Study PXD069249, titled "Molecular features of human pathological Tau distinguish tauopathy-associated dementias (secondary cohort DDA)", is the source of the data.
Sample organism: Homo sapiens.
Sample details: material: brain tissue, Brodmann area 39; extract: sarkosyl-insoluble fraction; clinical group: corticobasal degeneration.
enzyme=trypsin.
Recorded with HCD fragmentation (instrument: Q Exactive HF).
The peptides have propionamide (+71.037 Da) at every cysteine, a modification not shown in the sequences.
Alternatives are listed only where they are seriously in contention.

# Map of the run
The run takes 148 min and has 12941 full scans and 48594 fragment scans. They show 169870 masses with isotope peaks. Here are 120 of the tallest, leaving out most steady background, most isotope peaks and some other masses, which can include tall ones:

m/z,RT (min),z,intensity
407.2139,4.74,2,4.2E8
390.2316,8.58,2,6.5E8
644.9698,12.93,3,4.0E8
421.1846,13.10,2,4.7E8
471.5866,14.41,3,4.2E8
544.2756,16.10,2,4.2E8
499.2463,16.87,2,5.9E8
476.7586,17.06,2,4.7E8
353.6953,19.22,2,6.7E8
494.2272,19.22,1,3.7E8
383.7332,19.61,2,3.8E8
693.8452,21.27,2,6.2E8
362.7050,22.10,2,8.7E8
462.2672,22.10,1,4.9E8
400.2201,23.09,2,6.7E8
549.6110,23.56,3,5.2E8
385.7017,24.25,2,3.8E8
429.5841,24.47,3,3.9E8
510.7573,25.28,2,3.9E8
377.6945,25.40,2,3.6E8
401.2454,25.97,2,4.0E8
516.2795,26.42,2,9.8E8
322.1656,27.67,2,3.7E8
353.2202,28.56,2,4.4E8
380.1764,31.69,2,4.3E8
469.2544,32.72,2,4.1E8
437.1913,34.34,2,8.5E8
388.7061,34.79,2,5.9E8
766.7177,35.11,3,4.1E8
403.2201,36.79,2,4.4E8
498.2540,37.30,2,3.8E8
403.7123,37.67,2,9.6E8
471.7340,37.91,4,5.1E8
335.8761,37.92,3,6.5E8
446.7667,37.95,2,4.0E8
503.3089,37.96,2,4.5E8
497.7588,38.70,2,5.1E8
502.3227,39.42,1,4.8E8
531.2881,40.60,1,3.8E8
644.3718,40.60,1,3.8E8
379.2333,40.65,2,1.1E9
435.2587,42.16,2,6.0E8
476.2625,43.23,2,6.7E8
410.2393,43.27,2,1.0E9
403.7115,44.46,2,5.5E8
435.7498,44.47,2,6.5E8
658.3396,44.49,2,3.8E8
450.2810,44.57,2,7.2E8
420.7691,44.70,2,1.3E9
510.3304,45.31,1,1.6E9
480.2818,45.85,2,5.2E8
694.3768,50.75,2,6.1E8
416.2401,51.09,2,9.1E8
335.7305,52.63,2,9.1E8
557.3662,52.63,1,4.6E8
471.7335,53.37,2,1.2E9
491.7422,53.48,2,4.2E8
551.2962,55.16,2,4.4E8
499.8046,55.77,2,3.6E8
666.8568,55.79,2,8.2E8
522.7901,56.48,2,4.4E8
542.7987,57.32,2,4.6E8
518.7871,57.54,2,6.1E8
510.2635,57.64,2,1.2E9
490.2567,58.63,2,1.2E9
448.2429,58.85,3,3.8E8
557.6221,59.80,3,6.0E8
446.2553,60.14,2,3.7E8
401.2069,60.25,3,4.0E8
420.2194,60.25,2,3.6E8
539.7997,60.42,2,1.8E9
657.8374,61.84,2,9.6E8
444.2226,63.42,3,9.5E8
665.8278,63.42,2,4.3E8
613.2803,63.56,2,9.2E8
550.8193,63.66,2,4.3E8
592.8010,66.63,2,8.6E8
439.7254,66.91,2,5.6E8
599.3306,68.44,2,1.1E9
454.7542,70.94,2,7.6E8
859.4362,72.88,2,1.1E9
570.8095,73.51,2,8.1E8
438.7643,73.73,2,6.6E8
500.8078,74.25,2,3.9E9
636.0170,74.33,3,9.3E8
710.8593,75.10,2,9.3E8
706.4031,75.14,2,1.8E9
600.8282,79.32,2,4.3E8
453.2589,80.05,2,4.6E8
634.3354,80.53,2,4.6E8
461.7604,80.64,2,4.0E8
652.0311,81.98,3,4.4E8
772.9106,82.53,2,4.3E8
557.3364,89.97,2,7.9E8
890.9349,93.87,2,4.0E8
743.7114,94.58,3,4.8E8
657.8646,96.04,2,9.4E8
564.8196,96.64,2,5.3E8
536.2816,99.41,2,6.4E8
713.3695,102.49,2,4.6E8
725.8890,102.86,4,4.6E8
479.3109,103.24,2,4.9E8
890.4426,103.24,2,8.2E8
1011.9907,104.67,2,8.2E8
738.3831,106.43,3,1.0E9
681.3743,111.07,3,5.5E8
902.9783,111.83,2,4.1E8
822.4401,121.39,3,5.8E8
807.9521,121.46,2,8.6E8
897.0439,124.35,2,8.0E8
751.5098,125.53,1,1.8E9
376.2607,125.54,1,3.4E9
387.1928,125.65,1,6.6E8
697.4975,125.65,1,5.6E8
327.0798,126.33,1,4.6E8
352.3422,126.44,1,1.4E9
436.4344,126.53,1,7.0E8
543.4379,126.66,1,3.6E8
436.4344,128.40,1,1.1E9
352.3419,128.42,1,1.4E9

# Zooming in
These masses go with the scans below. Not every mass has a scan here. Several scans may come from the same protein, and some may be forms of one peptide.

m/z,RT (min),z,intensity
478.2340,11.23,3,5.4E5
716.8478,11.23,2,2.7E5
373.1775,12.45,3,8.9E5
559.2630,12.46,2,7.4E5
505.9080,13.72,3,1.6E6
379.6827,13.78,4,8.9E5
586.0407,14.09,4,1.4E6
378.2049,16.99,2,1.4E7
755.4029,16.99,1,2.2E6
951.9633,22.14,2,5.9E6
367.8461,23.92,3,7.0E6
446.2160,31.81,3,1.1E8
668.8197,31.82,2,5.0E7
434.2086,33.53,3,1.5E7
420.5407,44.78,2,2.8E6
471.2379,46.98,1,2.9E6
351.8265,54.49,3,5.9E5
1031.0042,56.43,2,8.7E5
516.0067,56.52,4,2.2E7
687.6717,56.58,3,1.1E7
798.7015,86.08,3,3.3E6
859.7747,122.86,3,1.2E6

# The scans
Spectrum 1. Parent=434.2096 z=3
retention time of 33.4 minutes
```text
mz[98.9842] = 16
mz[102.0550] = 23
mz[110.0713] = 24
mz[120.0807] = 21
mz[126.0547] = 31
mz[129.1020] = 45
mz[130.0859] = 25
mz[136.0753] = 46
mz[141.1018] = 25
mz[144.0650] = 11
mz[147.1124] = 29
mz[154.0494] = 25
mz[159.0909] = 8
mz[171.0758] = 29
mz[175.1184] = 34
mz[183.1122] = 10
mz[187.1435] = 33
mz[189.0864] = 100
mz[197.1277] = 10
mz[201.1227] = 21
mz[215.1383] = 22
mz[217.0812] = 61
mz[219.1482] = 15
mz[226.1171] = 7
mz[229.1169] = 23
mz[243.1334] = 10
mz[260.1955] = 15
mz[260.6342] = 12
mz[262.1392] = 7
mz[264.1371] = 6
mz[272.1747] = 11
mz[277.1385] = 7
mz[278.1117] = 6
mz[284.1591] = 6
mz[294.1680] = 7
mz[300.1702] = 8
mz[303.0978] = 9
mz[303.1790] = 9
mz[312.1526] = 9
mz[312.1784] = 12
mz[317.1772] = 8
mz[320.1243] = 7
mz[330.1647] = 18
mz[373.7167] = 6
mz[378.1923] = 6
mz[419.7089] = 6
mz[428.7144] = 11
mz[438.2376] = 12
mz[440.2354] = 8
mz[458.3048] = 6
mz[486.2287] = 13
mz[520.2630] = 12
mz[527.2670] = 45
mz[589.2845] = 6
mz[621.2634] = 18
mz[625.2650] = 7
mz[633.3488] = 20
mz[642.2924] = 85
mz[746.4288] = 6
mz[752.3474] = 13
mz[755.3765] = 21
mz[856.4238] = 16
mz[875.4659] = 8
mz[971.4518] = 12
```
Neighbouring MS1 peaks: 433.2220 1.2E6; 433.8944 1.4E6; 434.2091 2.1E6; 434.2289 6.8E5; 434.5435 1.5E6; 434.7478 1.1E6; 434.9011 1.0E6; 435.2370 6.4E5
Best hit: SELDTIDSQHR
Conf.: very high
Close rivals: none
Protein: Excitatory amino acid transporter 2 (SLC1A2, P43004)
Peaks accounted for: 189.0864 a2, 642.2924 y5, 217.0812 b2, 527.2670 y4, 175.1184 y1, 187.1435 internal-TI-CO, 110.0713 imm H, 229.1169 internal-LD, 102.0550 imm E, 215.1383 internal-TI, 755.3765 y6, 201.1227 internal-LD-CO, 330.1647 b3, 856.4238 y7, 486.2287 y8²⁺, 971.4518 y8, 312.1784 y2, 428.7144 y7²⁺, 243.1334 internal-EL, 197.1277 internal-TI-H2O, 312.1526 b3-H2O, 440.2354 y3, 625.2650 y5-NH3, 294.1680 y2-H2O, 378.1923 y6²⁺, 264.1371 y4²⁺, 419.7089 y7-H2O²⁺

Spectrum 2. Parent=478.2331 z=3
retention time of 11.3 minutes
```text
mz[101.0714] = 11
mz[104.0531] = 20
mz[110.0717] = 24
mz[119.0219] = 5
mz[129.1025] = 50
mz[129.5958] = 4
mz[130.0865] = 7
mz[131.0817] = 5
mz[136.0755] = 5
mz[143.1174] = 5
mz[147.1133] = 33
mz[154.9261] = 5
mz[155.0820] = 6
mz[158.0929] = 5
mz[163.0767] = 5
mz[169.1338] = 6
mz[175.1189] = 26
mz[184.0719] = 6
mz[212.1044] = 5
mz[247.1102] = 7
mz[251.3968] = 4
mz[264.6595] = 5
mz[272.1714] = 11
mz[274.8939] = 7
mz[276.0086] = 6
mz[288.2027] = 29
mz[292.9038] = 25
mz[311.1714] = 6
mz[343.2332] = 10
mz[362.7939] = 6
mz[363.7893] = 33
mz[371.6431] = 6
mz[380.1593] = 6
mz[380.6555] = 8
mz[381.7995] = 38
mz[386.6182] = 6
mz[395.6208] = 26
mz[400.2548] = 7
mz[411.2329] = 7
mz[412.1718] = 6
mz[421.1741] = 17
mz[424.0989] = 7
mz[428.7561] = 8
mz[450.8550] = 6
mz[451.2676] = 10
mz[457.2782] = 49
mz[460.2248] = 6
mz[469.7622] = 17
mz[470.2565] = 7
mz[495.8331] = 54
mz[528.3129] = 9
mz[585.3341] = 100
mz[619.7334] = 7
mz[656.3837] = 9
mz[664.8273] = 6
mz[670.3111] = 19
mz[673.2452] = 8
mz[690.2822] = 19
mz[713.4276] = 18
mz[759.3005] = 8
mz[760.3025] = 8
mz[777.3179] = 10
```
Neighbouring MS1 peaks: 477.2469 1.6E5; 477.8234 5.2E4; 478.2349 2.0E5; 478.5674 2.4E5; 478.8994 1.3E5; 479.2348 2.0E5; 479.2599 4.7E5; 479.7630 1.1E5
Best hit: KMNDSNSAGAGGPVK
Conf.: very high
Close rivals: none
Protein: Ras-related protein Rab-8B (RAB8B, Q92930)
Peaks accounted for: 585.3341 y7, 129.1025 y1-H2O, 457.2782 y5, 147.1133 y1, 104.0531 imm M, 690.2822 b6, 777.3179 b7, 343.2332 y3, 528.3129 y6, 759.3005 b7-H2O, 400.2548 y4, 130.0865 y1-NH3, 380.1593 b7-H2O²⁺, 311.1714 internal-GGPV, 264.6595 y6²⁺, 212.1044 internal-GGP

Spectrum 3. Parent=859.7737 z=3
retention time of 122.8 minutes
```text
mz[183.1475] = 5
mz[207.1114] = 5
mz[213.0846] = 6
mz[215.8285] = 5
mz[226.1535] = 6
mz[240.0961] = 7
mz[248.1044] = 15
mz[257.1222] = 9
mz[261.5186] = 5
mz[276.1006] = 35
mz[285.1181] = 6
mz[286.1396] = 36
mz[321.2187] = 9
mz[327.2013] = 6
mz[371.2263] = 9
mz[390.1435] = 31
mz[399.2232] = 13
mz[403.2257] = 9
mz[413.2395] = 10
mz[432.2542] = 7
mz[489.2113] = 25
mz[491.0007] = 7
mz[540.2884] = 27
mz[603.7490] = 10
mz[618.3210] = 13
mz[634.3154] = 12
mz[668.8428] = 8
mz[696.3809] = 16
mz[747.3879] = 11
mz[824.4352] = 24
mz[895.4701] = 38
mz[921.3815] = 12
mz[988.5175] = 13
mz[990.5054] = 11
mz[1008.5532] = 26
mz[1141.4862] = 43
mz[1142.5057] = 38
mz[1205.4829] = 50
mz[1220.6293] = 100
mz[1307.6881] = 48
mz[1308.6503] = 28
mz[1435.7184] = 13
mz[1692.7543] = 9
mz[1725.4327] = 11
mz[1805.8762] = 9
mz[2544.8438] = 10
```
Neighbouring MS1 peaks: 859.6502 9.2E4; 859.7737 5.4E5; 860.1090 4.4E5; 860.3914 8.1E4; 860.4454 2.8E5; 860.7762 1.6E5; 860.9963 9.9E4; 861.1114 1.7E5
Best hit: TCNVLVALEQQSPDIAQGVHLDR
Conf.: very high
Close rivals: none
Protein: S-adenosylmethionine synthase isoform type-2 (MAT2A, P31153)
Peaks accounted for: 1220.6293 y11, 1307.6881 y12, 895.4701 y8, 276.1006 b2, 390.1435 b3, 540.2884 y4, 1008.5532 y9, 489.2113 b4, 824.4352 y7, 696.3809 y6, 248.1044 a2, 1435.7184 y13, 988.5175 y18²⁺, 413.2395 internal-VALE, 257.1222 internal-QQ, 403.2257 y3, 327.2013 internal-NVL, 213.0846 internal-PD

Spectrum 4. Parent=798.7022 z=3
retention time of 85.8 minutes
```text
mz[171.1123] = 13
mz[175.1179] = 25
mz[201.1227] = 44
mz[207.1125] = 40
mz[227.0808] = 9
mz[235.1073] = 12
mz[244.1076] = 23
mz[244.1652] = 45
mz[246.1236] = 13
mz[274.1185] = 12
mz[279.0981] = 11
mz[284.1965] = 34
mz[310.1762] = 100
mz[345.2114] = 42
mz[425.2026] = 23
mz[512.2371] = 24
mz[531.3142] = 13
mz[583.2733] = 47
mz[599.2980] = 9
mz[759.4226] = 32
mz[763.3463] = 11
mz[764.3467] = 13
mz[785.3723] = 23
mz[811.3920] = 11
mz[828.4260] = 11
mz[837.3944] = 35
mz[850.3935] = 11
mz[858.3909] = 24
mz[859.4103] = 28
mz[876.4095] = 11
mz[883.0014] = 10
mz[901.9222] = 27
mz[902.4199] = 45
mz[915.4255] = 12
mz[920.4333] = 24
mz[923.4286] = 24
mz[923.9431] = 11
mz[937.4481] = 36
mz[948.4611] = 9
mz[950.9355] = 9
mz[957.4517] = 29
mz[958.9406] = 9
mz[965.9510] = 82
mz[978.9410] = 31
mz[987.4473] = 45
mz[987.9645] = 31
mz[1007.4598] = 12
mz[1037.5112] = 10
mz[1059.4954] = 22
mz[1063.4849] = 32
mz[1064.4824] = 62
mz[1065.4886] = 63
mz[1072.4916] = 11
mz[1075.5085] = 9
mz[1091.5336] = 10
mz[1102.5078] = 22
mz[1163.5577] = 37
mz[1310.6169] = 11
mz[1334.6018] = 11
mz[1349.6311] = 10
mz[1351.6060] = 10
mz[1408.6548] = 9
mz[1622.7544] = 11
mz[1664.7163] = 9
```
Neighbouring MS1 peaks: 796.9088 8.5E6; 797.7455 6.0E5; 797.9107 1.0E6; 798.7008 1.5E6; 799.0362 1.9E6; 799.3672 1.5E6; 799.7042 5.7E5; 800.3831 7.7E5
Best hit: FSWGAEGQRPGFGYGGR[Deamidated]ASDYK
Conf.: moderate
Close rivals: none
Protein: Myelin basic protein (MBP, P02686), if the peptide is right
Peaks accounted for: 310.1762 y2, 583.2733 y5, 987.4473 y19²⁺, 207.1125 a2, 978.9410 y19-NH3²⁺, 512.2371 y4, 923.4286 y17²⁺, 425.2026 y3, 235.1073 b2, 850.3935 y16-NH3²⁺, 958.9406 y18²⁺

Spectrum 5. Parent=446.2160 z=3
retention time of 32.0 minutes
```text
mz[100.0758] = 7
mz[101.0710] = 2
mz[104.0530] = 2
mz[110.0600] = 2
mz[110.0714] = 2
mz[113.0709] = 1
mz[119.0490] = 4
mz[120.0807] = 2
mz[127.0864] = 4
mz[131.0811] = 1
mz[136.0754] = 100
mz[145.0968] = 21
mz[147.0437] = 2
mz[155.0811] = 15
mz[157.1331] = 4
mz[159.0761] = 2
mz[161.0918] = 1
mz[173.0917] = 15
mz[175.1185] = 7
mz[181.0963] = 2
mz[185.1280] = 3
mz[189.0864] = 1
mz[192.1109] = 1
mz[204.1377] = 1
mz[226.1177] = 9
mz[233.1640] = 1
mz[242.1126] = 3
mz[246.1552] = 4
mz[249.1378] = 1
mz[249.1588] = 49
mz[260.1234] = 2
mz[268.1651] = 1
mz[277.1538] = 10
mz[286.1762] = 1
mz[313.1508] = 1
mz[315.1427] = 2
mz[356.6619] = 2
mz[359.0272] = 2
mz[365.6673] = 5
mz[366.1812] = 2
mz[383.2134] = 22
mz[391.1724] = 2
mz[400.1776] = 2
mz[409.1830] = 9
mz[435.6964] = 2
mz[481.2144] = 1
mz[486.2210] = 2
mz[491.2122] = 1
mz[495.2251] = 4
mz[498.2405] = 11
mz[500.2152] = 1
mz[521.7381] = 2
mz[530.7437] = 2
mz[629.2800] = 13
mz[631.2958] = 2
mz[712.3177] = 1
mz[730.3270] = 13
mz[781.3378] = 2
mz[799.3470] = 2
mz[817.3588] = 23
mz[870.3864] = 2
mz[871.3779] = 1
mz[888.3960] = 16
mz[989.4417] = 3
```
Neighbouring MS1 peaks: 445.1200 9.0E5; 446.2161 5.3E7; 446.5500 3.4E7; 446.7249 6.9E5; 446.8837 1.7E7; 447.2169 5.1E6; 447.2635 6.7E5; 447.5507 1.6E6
Best hit: YLATASTMDHAR
Conf.: very high
Close rivals: none
Protein: Myelin basic protein (MBP, P02686)
Peaks accounted for: 136.0754 imm Y, 249.1588 a2, 817.3588 y7, 383.2134 y3, 145.0968 internal-AT-CO, 888.3960 y8, 173.0917 internal-AT, 155.0811 internal-AT-H2O, 730.3270 y6, 629.2800 y5, 498.2405 y4, 277.1538 b2, 409.1830 y7²⁺, 175.1185 y1, 365.6673 y6²⁺, 246.1552 y2, 495.2251 y9²⁺, 157.1331 internal-LA-CO, 185.1280 internal-LA, 242.1126 internal-TAS-H2O, 989.4417 y9, 315.1427 y5²⁺, 400.1776 y7-H2O²⁺, 521.7381 y10-H2O²⁺, 530.7437 y10²⁺, 110.0714 imm H, 486.2210 y9-H2O²⁺, 356.6619 y6-H2O²⁺, 799.3470 y7-H2O, 159.0761 internal-AS, 104.0530 imm M, 435.6964 y8-H2O²⁺, 870.3864 y8-H2O, 260.1234 internal-TAS, 189.0864 internal-ST, 161.0918 internal-ST-CO, 268.1651 internal-LAT-H2O, 192.1109 y3²⁺, 131.0811 internal-AS-CO, 286.1762 internal-LAT, 481.2144 y4-NH3, 712.3177 y6-H2O

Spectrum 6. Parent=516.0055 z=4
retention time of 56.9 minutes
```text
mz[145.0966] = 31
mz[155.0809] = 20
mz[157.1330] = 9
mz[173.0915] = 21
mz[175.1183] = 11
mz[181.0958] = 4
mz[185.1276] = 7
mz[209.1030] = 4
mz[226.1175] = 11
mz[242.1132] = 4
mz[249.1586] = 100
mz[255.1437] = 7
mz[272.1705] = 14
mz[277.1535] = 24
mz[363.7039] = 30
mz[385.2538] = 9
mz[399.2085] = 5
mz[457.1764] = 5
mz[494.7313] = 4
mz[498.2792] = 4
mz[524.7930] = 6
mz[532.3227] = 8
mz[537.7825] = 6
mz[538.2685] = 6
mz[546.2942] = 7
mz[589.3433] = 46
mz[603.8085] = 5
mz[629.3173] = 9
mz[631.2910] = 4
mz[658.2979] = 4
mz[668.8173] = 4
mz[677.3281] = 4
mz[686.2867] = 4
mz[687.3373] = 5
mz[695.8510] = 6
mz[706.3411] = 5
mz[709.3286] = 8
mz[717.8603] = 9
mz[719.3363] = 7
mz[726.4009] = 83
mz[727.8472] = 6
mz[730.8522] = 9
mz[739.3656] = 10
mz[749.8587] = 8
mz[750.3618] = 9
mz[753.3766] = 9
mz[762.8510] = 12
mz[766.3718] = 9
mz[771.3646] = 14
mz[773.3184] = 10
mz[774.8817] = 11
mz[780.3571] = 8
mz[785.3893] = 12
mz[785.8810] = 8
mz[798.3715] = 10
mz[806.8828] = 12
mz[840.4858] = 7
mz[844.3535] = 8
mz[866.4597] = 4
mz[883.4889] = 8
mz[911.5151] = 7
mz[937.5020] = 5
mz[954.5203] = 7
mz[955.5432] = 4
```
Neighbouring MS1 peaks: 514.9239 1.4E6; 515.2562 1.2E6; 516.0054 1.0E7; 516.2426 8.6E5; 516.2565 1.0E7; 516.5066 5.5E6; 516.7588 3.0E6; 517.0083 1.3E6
Compared with scan 5, this peptide measures about 724.37 Da heavier. The peaks in common include that scan's b2 and y1. Moved by the same mass, divided by the ion's charge: that scan's y5²⁺ to 677.3281 (y11²⁺ here), y6²⁺ to 727.8472 (y12²⁺ here), y7²⁺ to 771.3646 (y13²⁺ here).
Best hit: YLATASTM[Oxidation]DHAR[Deamidated]HGFLPR
Conf.: high
Close rivals: none
Protein: Myelin basic protein (MBP, P02686)
Peaks accounted for: 249.1586 a2, 726.4009 y6, 589.3433 y5, 145.0966 internal-AT-CO, 363.7039 y6²⁺, 277.1535 b2, 173.0915 internal-AT, 155.0809 internal-AT-H2O, 771.3646 y13²⁺, 272.1705 y2, 806.8828 y14²⁺, 762.8510 y13-NH3²⁺, 774.8817 y14-CH4SO²⁺, 175.1183 y1, 739.3656 y13-CH4SO²⁺, 798.3715 y14-NH3²⁺, 157.1330 internal-LA-CO, 385.2538 y3, 532.3227 y4, 883.4889 y7, 954.5203 y8, 546.2942 y9²⁺, 719.3363 y12-NH3²⁺, 255.1437 y2-NH3, 185.1276 internal-LA, 695.8510 y12-CH4SO²⁺, 537.7825 y9-NH3²⁺, 727.8472 y12²⁺, 937.5020 y8-NH3, 603.8085 y10²⁺, 866.4597 y7-NH3, 677.3281 y11²⁺, 668.8173 y11-NH3²⁺, 209.1030 internal-HA

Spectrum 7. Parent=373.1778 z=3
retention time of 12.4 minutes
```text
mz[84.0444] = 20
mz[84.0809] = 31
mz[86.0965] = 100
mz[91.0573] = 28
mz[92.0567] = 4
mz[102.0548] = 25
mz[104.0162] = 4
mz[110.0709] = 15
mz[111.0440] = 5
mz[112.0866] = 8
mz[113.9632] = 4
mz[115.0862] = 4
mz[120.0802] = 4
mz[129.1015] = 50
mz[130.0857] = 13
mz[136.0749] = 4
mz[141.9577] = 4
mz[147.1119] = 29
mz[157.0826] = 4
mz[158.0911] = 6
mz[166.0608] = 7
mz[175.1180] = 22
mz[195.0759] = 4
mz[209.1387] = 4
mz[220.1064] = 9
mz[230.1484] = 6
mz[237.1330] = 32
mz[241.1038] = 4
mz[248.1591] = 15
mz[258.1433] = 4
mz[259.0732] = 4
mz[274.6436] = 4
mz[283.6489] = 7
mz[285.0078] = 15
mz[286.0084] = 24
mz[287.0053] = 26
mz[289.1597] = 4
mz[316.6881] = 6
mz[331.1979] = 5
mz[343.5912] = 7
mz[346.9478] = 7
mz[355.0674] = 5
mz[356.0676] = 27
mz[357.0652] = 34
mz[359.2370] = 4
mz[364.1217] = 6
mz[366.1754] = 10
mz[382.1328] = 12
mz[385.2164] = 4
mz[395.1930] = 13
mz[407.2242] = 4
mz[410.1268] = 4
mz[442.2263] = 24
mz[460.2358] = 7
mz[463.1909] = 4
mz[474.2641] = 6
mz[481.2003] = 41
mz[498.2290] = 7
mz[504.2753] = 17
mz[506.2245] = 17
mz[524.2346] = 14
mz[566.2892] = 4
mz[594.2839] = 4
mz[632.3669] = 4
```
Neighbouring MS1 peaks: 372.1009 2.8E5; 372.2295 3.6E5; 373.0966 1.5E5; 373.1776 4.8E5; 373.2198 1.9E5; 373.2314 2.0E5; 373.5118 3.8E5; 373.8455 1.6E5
Best hit: VHEDIEM[Oxidation]TK
Conf.: very high
Close rivals: none
Protein: Excitatory amino acid transporter 2 (SLC1A2, P43004)
Peaks accounted for: 86.0965 imm L/I, 129.1015 y1-H2O, 481.2003 b4, 237.1330 b2, 84.0809 imm K-NH3, 147.1119 y1, 102.0548 imm E, 84.0444 imm E-H2O, 506.2245 y4-H2O, 110.0709 imm H, 248.1591 y2, 524.2346 y4, 130.0857 y1-NH3, 395.1930 y3, 382.1328 internal-HED, 366.1754 b3, 460.2358 y4-CH4SO, 230.1484 y2-H2O, 364.1217 internal-HED-H2O, 331.1979 y3-CH4SO, 594.2839 b5, 463.1909 b4-H2O, 566.2892 a5, 241.1038 b4²⁺, 209.1387 a2

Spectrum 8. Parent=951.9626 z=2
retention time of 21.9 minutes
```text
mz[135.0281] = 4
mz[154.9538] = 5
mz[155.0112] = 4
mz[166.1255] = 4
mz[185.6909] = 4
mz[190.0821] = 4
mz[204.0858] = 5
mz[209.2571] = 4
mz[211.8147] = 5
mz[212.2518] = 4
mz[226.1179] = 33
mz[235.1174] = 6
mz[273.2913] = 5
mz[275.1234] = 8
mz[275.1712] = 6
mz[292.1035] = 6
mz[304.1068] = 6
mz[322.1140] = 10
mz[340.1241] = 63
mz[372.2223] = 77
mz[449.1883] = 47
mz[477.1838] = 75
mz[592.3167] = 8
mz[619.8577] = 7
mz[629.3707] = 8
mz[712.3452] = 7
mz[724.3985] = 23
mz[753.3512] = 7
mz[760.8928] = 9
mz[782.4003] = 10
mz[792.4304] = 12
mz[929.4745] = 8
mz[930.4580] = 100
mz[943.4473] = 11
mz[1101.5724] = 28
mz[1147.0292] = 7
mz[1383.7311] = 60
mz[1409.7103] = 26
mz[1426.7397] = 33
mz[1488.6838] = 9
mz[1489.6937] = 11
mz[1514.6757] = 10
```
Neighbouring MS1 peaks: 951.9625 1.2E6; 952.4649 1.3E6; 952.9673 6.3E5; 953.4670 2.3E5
Best hit: DSHHPAR[Deamidated]TAHYGSLPQK
Conf.: low
Close rivals: none
Protein: Myelin basic protein (MBP, P02686), if the peptide is right
Peaks accounted for: 372.2223 y3, 477.1838 b4, 340.1241 b3, 449.1883 a4, 1426.7397 y13, 226.1179 internal-PQ, 1101.5724 y10, 1409.7103 y13-NH3, 792.4304 y7, 943.4473 parent-NH3²⁺, 782.4003 y14²⁺, 1514.6757 b14-NH3, 322.1140 b3-H2O, 629.3707 y6, 929.4745 y8, 275.1234 internal-HH, 275.1712 y2, 235.1174 internal-HP

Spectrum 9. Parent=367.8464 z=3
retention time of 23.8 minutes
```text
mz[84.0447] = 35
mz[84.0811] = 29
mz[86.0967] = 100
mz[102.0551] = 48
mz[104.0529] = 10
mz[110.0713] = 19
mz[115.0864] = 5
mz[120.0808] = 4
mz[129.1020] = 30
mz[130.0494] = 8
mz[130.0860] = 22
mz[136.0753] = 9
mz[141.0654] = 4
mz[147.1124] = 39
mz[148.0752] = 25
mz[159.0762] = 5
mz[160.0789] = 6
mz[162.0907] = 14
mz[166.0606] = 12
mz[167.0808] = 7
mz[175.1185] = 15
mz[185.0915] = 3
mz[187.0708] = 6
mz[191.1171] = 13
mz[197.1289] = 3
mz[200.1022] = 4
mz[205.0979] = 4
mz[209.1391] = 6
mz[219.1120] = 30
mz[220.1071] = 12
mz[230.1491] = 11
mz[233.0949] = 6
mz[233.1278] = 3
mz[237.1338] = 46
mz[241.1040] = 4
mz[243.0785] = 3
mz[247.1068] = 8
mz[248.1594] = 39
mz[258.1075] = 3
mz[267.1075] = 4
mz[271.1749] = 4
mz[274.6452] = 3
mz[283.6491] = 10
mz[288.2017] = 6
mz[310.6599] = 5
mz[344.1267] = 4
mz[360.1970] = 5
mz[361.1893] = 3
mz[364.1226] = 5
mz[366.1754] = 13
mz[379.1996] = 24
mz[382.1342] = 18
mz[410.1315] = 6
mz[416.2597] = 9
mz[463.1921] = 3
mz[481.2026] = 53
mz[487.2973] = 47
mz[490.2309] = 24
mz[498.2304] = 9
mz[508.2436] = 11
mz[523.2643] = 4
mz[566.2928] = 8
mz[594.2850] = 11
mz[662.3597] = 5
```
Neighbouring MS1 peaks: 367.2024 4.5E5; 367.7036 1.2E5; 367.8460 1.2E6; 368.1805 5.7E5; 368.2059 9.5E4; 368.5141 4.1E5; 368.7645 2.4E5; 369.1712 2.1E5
Compared with scan 7, the neutral mass is about 15.99 Da lighter. Recurring here: that scan's b2, b3, b4, b4²⁺, b5, y1 and y2. Moved by the same mass: that scan's y3 to 379.1996, y4 to 508.2436.
Best hit: VHEDIEMTK
Conf.: very high
Close rivals: none
Protein: Excitatory amino acid transporter 2 (SLC1A2, P43004)
Peaks accounted for: 86.0967 imm L/I, 481.2026 b4, 102.0551 imm E, 237.1338 b2, 147.1124 y1, 248.1594 y2, 84.0447 imm E-H2O, 129.1020 y1-H2O, 84.0811 imm K-NH3, 490.2309 y4-H2O, 379.1996 y3, 130.0860 y1-NH3, 110.0713 imm H, 382.1342 internal-HED, 366.1754 b3, 508.2436 y4, 594.2850 b5, 230.1491 y2-H2O, 104.0529 imm M, 566.2928 a5, 233.0949 internal-MT, 209.1391 a2, 364.1226 internal-HED-H2O, 241.1040 b4²⁺, 205.0979 internal-MT-CO, 267.1075 internal-HE, 463.1921 b4-H2O, 361.1893 y3-H2O

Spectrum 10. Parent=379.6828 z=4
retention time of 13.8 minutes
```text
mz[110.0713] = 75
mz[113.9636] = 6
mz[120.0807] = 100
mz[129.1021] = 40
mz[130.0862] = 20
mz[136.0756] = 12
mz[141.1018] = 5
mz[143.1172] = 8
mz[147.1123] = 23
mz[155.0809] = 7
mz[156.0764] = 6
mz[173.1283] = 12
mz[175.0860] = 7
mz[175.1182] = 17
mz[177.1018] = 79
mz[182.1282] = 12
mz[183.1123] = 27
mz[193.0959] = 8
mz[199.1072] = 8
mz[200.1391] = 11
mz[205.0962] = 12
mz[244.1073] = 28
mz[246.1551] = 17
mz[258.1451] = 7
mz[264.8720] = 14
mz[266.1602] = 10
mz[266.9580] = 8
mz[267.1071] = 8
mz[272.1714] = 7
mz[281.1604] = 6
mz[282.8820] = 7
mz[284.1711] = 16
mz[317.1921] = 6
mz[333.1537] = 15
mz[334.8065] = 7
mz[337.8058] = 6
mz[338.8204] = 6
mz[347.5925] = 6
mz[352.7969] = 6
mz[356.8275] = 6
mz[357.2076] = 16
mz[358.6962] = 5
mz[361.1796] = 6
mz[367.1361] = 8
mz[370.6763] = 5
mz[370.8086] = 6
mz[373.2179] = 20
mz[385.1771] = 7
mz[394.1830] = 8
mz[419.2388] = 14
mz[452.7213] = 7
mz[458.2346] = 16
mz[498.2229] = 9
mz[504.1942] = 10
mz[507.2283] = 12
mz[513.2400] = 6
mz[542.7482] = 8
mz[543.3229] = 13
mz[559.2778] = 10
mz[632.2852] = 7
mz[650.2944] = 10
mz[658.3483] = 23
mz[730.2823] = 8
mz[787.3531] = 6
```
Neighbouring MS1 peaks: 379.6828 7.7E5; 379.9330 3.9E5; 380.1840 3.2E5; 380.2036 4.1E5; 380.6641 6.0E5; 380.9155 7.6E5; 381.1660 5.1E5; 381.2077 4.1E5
Best hit: GFQVAPEHHNDHK
Conf.: very high
Close rivals: none
Protein: Cytoplasmic aconitate hydratase (ACO1, P21399)
Peaks accounted for: 120.0807 imm F, 177.1018 a2, 110.0713 imm H, 129.1021 y1-H2O, 147.1123 y1, 130.0862 y1-NH3, 284.1711 y2, 333.1537 b3, 205.0962 b2, 507.2283 y8²⁺, 266.1602 y2-H2O, 650.2944 y5, 504.1942 internal-HHND, 498.2229 y8-H2O²⁺, 542.7482 y9²⁺, 267.1071 internal-EH, 730.2823 internal-PEHHND, 367.1361 internal-HND, 394.1830 y6²⁺, 632.2852 y5-H2O, 385.1771 y6-H2O²⁺, 513.2400 y4, 787.3531 y6

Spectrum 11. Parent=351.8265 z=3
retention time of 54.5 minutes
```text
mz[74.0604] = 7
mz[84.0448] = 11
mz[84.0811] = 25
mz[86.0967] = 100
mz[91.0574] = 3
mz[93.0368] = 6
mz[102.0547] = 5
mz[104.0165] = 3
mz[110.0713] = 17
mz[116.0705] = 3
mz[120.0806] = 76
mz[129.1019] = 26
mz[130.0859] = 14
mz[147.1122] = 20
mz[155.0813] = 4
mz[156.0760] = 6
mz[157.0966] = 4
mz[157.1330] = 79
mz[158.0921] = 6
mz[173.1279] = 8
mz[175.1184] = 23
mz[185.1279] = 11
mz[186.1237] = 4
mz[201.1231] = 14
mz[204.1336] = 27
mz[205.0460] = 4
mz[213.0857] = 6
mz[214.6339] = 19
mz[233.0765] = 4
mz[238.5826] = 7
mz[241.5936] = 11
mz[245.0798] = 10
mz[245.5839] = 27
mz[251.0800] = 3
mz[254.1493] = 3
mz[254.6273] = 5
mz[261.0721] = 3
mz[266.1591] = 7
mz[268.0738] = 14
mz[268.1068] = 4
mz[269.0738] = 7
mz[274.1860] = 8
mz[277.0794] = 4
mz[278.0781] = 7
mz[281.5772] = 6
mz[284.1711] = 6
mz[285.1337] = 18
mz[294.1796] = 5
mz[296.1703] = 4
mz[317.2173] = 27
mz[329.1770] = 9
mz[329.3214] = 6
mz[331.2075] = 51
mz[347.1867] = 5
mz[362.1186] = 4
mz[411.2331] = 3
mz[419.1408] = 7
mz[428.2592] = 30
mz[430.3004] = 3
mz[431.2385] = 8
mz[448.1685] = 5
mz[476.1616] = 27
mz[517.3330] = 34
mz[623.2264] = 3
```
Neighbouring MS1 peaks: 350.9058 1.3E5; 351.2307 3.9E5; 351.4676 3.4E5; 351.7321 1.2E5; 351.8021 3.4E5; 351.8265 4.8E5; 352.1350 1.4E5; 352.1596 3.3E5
Best hit: M[Oxidation]MT[Dehydrated]GGFFHK
Conf.: very low
Close rivals: MM[Oxidation]T[Dehydrated]GGFFHK (very low)
The peaks do not settle the modification site.
Protein: 4-aminobutyrate aminotransferase, mitochondrial (ABAT, P80404), if the peptide is right
Peaks accounted for (top candidate): 120.0806 imm F, 476.1616 b5, 129.1019 y1-H2O, 84.0811 imm K-NH3, 147.1122 y1, 110.0713 imm H, 130.0859 y1-NH3, 431.2385 y3, 74.0604 y1²⁺, 419.1408 b4, 266.1591 y2-H2O, 284.1711 y2, 448.1685 a5, 362.1186 b3, 261.0721 b2-H2O, 623.2264 b6

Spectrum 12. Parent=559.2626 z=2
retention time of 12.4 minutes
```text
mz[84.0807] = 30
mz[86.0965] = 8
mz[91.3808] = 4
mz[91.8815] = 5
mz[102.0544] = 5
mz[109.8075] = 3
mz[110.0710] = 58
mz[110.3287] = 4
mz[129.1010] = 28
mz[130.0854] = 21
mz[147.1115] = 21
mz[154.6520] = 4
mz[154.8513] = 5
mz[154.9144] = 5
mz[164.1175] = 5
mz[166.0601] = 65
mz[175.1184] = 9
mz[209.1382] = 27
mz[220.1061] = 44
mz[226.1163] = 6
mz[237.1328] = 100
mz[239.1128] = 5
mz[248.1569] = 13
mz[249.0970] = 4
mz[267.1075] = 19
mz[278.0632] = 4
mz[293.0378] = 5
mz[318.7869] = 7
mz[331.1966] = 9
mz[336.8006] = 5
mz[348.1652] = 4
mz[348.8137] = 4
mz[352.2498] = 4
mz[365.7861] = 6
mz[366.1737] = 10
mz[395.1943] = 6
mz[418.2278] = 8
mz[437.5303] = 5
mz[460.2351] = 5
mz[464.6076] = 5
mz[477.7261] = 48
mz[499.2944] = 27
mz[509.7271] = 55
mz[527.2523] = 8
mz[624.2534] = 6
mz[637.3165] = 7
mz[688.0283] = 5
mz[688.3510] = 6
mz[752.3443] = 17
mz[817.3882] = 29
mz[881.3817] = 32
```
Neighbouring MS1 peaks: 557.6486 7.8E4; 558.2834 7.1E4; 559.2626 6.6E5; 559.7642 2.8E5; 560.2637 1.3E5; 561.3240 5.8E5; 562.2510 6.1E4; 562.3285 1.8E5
Same neutral mass as scan 7, at another charge and at about the same time. Recurring here: that scan's b2, b3, y1, y2 and y3.
Best hit: VHEDIEM[Oxidation]TK
Conf.: very high
Close rivals: none
Protein: Excitatory amino acid transporter 2 (SLC1A2, P43004)
Peaks accounted for: 237.1328 b2, 110.0710 imm H, 509.7271 y8²⁺, 477.7261 y8-CH4SO²⁺, 881.3817 y7, 84.0807 imm K-NH3, 817.3882 y7-CH4SO, 129.1010 y1-H2O, 209.1382 a2, 147.1115 y1, 130.0854 y1-NH3, 267.1075 internal-HE, 752.3443 y6, 248.1569 y2, 366.1737 b3, 331.1966 y3-CH4SO, 86.0965 imm L/I, 637.3165 y5, 395.1943 y3, 460.2351 y4-CH4SO, 102.0544 imm E, 239.1128 internal-HE-CO, 249.0970 internal-HE-H2O, 348.1652 b3-H2O

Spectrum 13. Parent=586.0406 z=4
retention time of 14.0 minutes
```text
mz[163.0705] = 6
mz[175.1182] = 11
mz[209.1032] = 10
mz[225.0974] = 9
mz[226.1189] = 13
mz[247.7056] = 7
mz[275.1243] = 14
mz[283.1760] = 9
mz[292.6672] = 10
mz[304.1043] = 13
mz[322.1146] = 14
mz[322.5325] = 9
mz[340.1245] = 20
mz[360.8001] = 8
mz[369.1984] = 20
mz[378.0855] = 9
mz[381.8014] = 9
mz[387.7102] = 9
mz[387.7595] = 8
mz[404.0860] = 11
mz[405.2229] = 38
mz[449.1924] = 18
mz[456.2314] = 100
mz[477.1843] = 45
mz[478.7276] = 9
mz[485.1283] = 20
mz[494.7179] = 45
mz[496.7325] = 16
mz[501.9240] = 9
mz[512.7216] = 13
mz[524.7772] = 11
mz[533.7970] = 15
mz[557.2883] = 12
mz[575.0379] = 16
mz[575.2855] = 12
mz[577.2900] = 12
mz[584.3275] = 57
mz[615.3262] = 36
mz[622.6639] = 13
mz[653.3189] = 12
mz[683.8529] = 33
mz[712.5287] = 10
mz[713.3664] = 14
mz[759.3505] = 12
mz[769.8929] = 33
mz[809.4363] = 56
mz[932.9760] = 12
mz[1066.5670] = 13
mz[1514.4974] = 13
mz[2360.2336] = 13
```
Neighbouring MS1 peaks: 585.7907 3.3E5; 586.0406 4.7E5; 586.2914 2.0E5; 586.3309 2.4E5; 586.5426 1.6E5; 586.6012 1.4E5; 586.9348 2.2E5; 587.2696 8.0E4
Best hit: DSHHPARTAHYGSLPQKSHGR picked at isotope +2
Conf.: high
Close rivals: none
Protein: Myelin basic protein (MBP, P02686)
Peaks accounted for: 456.2314 y4, 584.3275 y5, 809.4363 y7, 477.1843 b4, 405.2229 y7²⁺, 615.3262 y11²⁺, 769.8929 y14²⁺, 683.8529 y12²⁺, 369.1984 y3, 340.1245 b3, 449.1924 a4, 533.7970 y10²⁺, 275.1243 internal-HH, 322.1146 b3-H2O, 226.1189 internal-PQ, 1066.5670 y10, 175.1182 y1, 292.6672 y5²⁺, 209.1032 internal-AH, 478.7276 b9-NH3²⁺, 225.0974 internal-SH

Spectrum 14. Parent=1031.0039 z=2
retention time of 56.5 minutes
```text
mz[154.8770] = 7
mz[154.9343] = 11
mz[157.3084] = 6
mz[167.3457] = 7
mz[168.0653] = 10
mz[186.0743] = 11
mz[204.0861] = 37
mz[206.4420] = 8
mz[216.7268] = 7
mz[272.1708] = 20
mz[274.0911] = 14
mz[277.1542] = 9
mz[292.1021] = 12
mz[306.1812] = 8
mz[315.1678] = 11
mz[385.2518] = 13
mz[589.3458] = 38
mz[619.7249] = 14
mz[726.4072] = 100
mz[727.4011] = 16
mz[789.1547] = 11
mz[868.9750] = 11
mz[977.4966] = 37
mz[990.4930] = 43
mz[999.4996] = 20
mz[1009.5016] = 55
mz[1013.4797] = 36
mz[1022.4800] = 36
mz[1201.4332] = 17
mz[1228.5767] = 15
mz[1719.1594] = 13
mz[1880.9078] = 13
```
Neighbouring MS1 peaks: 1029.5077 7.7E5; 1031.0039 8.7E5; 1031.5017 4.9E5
Best hit: YLATASTM[Oxidation]DHARHGFLPR picked at isotope +1
Conf.: moderate
Close rivals: none
Protein: Myelin basic protein (MBP, P02686), if the peptide is right
Peaks accounted for: 726.4072 y6, 589.3458 y5, 272.1708 y2, 385.2518 y3, 277.1542 b2

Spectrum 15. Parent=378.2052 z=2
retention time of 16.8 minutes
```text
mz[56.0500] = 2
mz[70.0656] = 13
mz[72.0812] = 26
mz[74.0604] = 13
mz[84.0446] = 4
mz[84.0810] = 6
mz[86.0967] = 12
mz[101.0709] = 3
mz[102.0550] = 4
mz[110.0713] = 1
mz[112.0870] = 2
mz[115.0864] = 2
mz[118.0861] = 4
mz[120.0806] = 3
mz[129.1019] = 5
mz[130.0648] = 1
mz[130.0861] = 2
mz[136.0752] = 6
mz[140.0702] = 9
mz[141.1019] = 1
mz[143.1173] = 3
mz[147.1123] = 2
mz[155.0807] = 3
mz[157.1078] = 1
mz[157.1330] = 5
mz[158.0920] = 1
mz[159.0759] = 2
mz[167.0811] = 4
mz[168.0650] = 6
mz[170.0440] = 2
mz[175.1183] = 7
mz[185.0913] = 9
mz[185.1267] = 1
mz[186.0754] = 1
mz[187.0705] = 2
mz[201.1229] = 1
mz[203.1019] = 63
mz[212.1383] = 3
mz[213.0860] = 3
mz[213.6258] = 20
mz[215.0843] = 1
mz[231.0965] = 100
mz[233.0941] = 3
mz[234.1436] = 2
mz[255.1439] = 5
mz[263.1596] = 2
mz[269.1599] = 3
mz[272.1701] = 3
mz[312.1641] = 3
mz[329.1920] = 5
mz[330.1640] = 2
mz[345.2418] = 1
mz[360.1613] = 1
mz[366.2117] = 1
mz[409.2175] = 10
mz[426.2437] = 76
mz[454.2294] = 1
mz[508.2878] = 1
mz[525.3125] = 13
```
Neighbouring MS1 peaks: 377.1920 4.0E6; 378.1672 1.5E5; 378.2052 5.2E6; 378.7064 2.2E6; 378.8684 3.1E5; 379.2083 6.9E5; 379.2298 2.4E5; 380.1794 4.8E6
Best hit: TEVPGPR
Conf.: very high
Close rivals: none
Protein: 4-aminobutyrate aminotransferase, mitochondrial (ABAT, P80404)
Peaks accounted for: 231.0965 b2, 426.2437 y4, 203.1019 a2, 72.0812 imm V, 213.6258 y4²⁺, 74.0604 a1, 70.0656 imm P, 525.3125 y5, 409.2175 y4-NH3, 175.1183 y1, 329.1920 y3, 255.1439 y2-NH3, 84.0446 imm E-H2O, 102.0550 imm E, 213.0860 b2-H2O, 312.1641 y3-NH3, 155.0807 internal-PG, 272.1701 y2, 330.1640 b3, 112.0870 imm R-NH3, 263.1596 y5²⁺, 508.2878 y5-NH3, 158.0920 y1-NH3, 157.1078 y1-H2O

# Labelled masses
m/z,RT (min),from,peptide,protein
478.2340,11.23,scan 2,KMNDSNSAGAGGPVK,RAB8B
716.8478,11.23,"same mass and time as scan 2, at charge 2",KMNDSNSAGAGGPVK,RAB8B
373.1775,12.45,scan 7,VHEDIEM[Oxidation]TK,SLC1A2
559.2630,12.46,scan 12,VHEDIEM[Oxidation]TK,SLC1A2
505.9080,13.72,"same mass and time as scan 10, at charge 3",GFQVAPEHHNDHK,ACO1
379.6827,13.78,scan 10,GFQVAPEHHNDHK,ACO1
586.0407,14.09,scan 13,DSHHPARTAHYGSLPQKSHGR picked at isotope +2,MBP
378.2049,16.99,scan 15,TEVPGPR,ABAT
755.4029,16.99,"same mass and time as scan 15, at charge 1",TEVPGPR,ABAT
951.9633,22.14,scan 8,DSHHPAR[Deamidated]TAHYGSLPQK (only a guess),"MBP, if the peptide is right"
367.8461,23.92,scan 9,VHEDIEMTK,SLC1A2
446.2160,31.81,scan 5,YLATASTMDHAR,MBP
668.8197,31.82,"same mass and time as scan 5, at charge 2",YLATASTMDHAR,MBP
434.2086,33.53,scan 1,SELDTIDSQHR,SLC1A2
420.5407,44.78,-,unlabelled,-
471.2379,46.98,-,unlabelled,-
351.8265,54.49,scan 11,M[Oxidation]MT[Dehydrated]GGFFHK (only a guess),"ABAT, if the peptide is right"
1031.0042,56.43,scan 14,YLATASTM[Oxidation]DHARHGFLPR picked at isotope +1 (uncertain),"MBP, if the peptide is right"
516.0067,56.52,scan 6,YLATASTM[Oxidation]DHAR[Deamidated]HGFLPR,MBP
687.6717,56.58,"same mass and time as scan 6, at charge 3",YLATASTM[Oxidation]DHAR[Deamidated]HGFLPR,MBP
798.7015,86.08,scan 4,FSWGAEGQRPGFGYGGR[Deamidated]ASDYK (uncertain),"MBP, if the peptide is right"
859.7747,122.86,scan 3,TCNVLVALEQQSPDIAQGVHLDR,MAT2A

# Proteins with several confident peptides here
- Scans 1, 7, 9 and 12: 2 peptides of Excitatory amino acid transporter 2 (SLC1A2, P43004). These scans cover residues 499-518 of its 574 residues.
- Scans 5, 6 and 13: 3 peptides of Myelin basic protein (MBP, P02686). These scans cover residues 148-165 and 193-213 of its 304 residues. Scans 4, 8 and 14 may belong here too.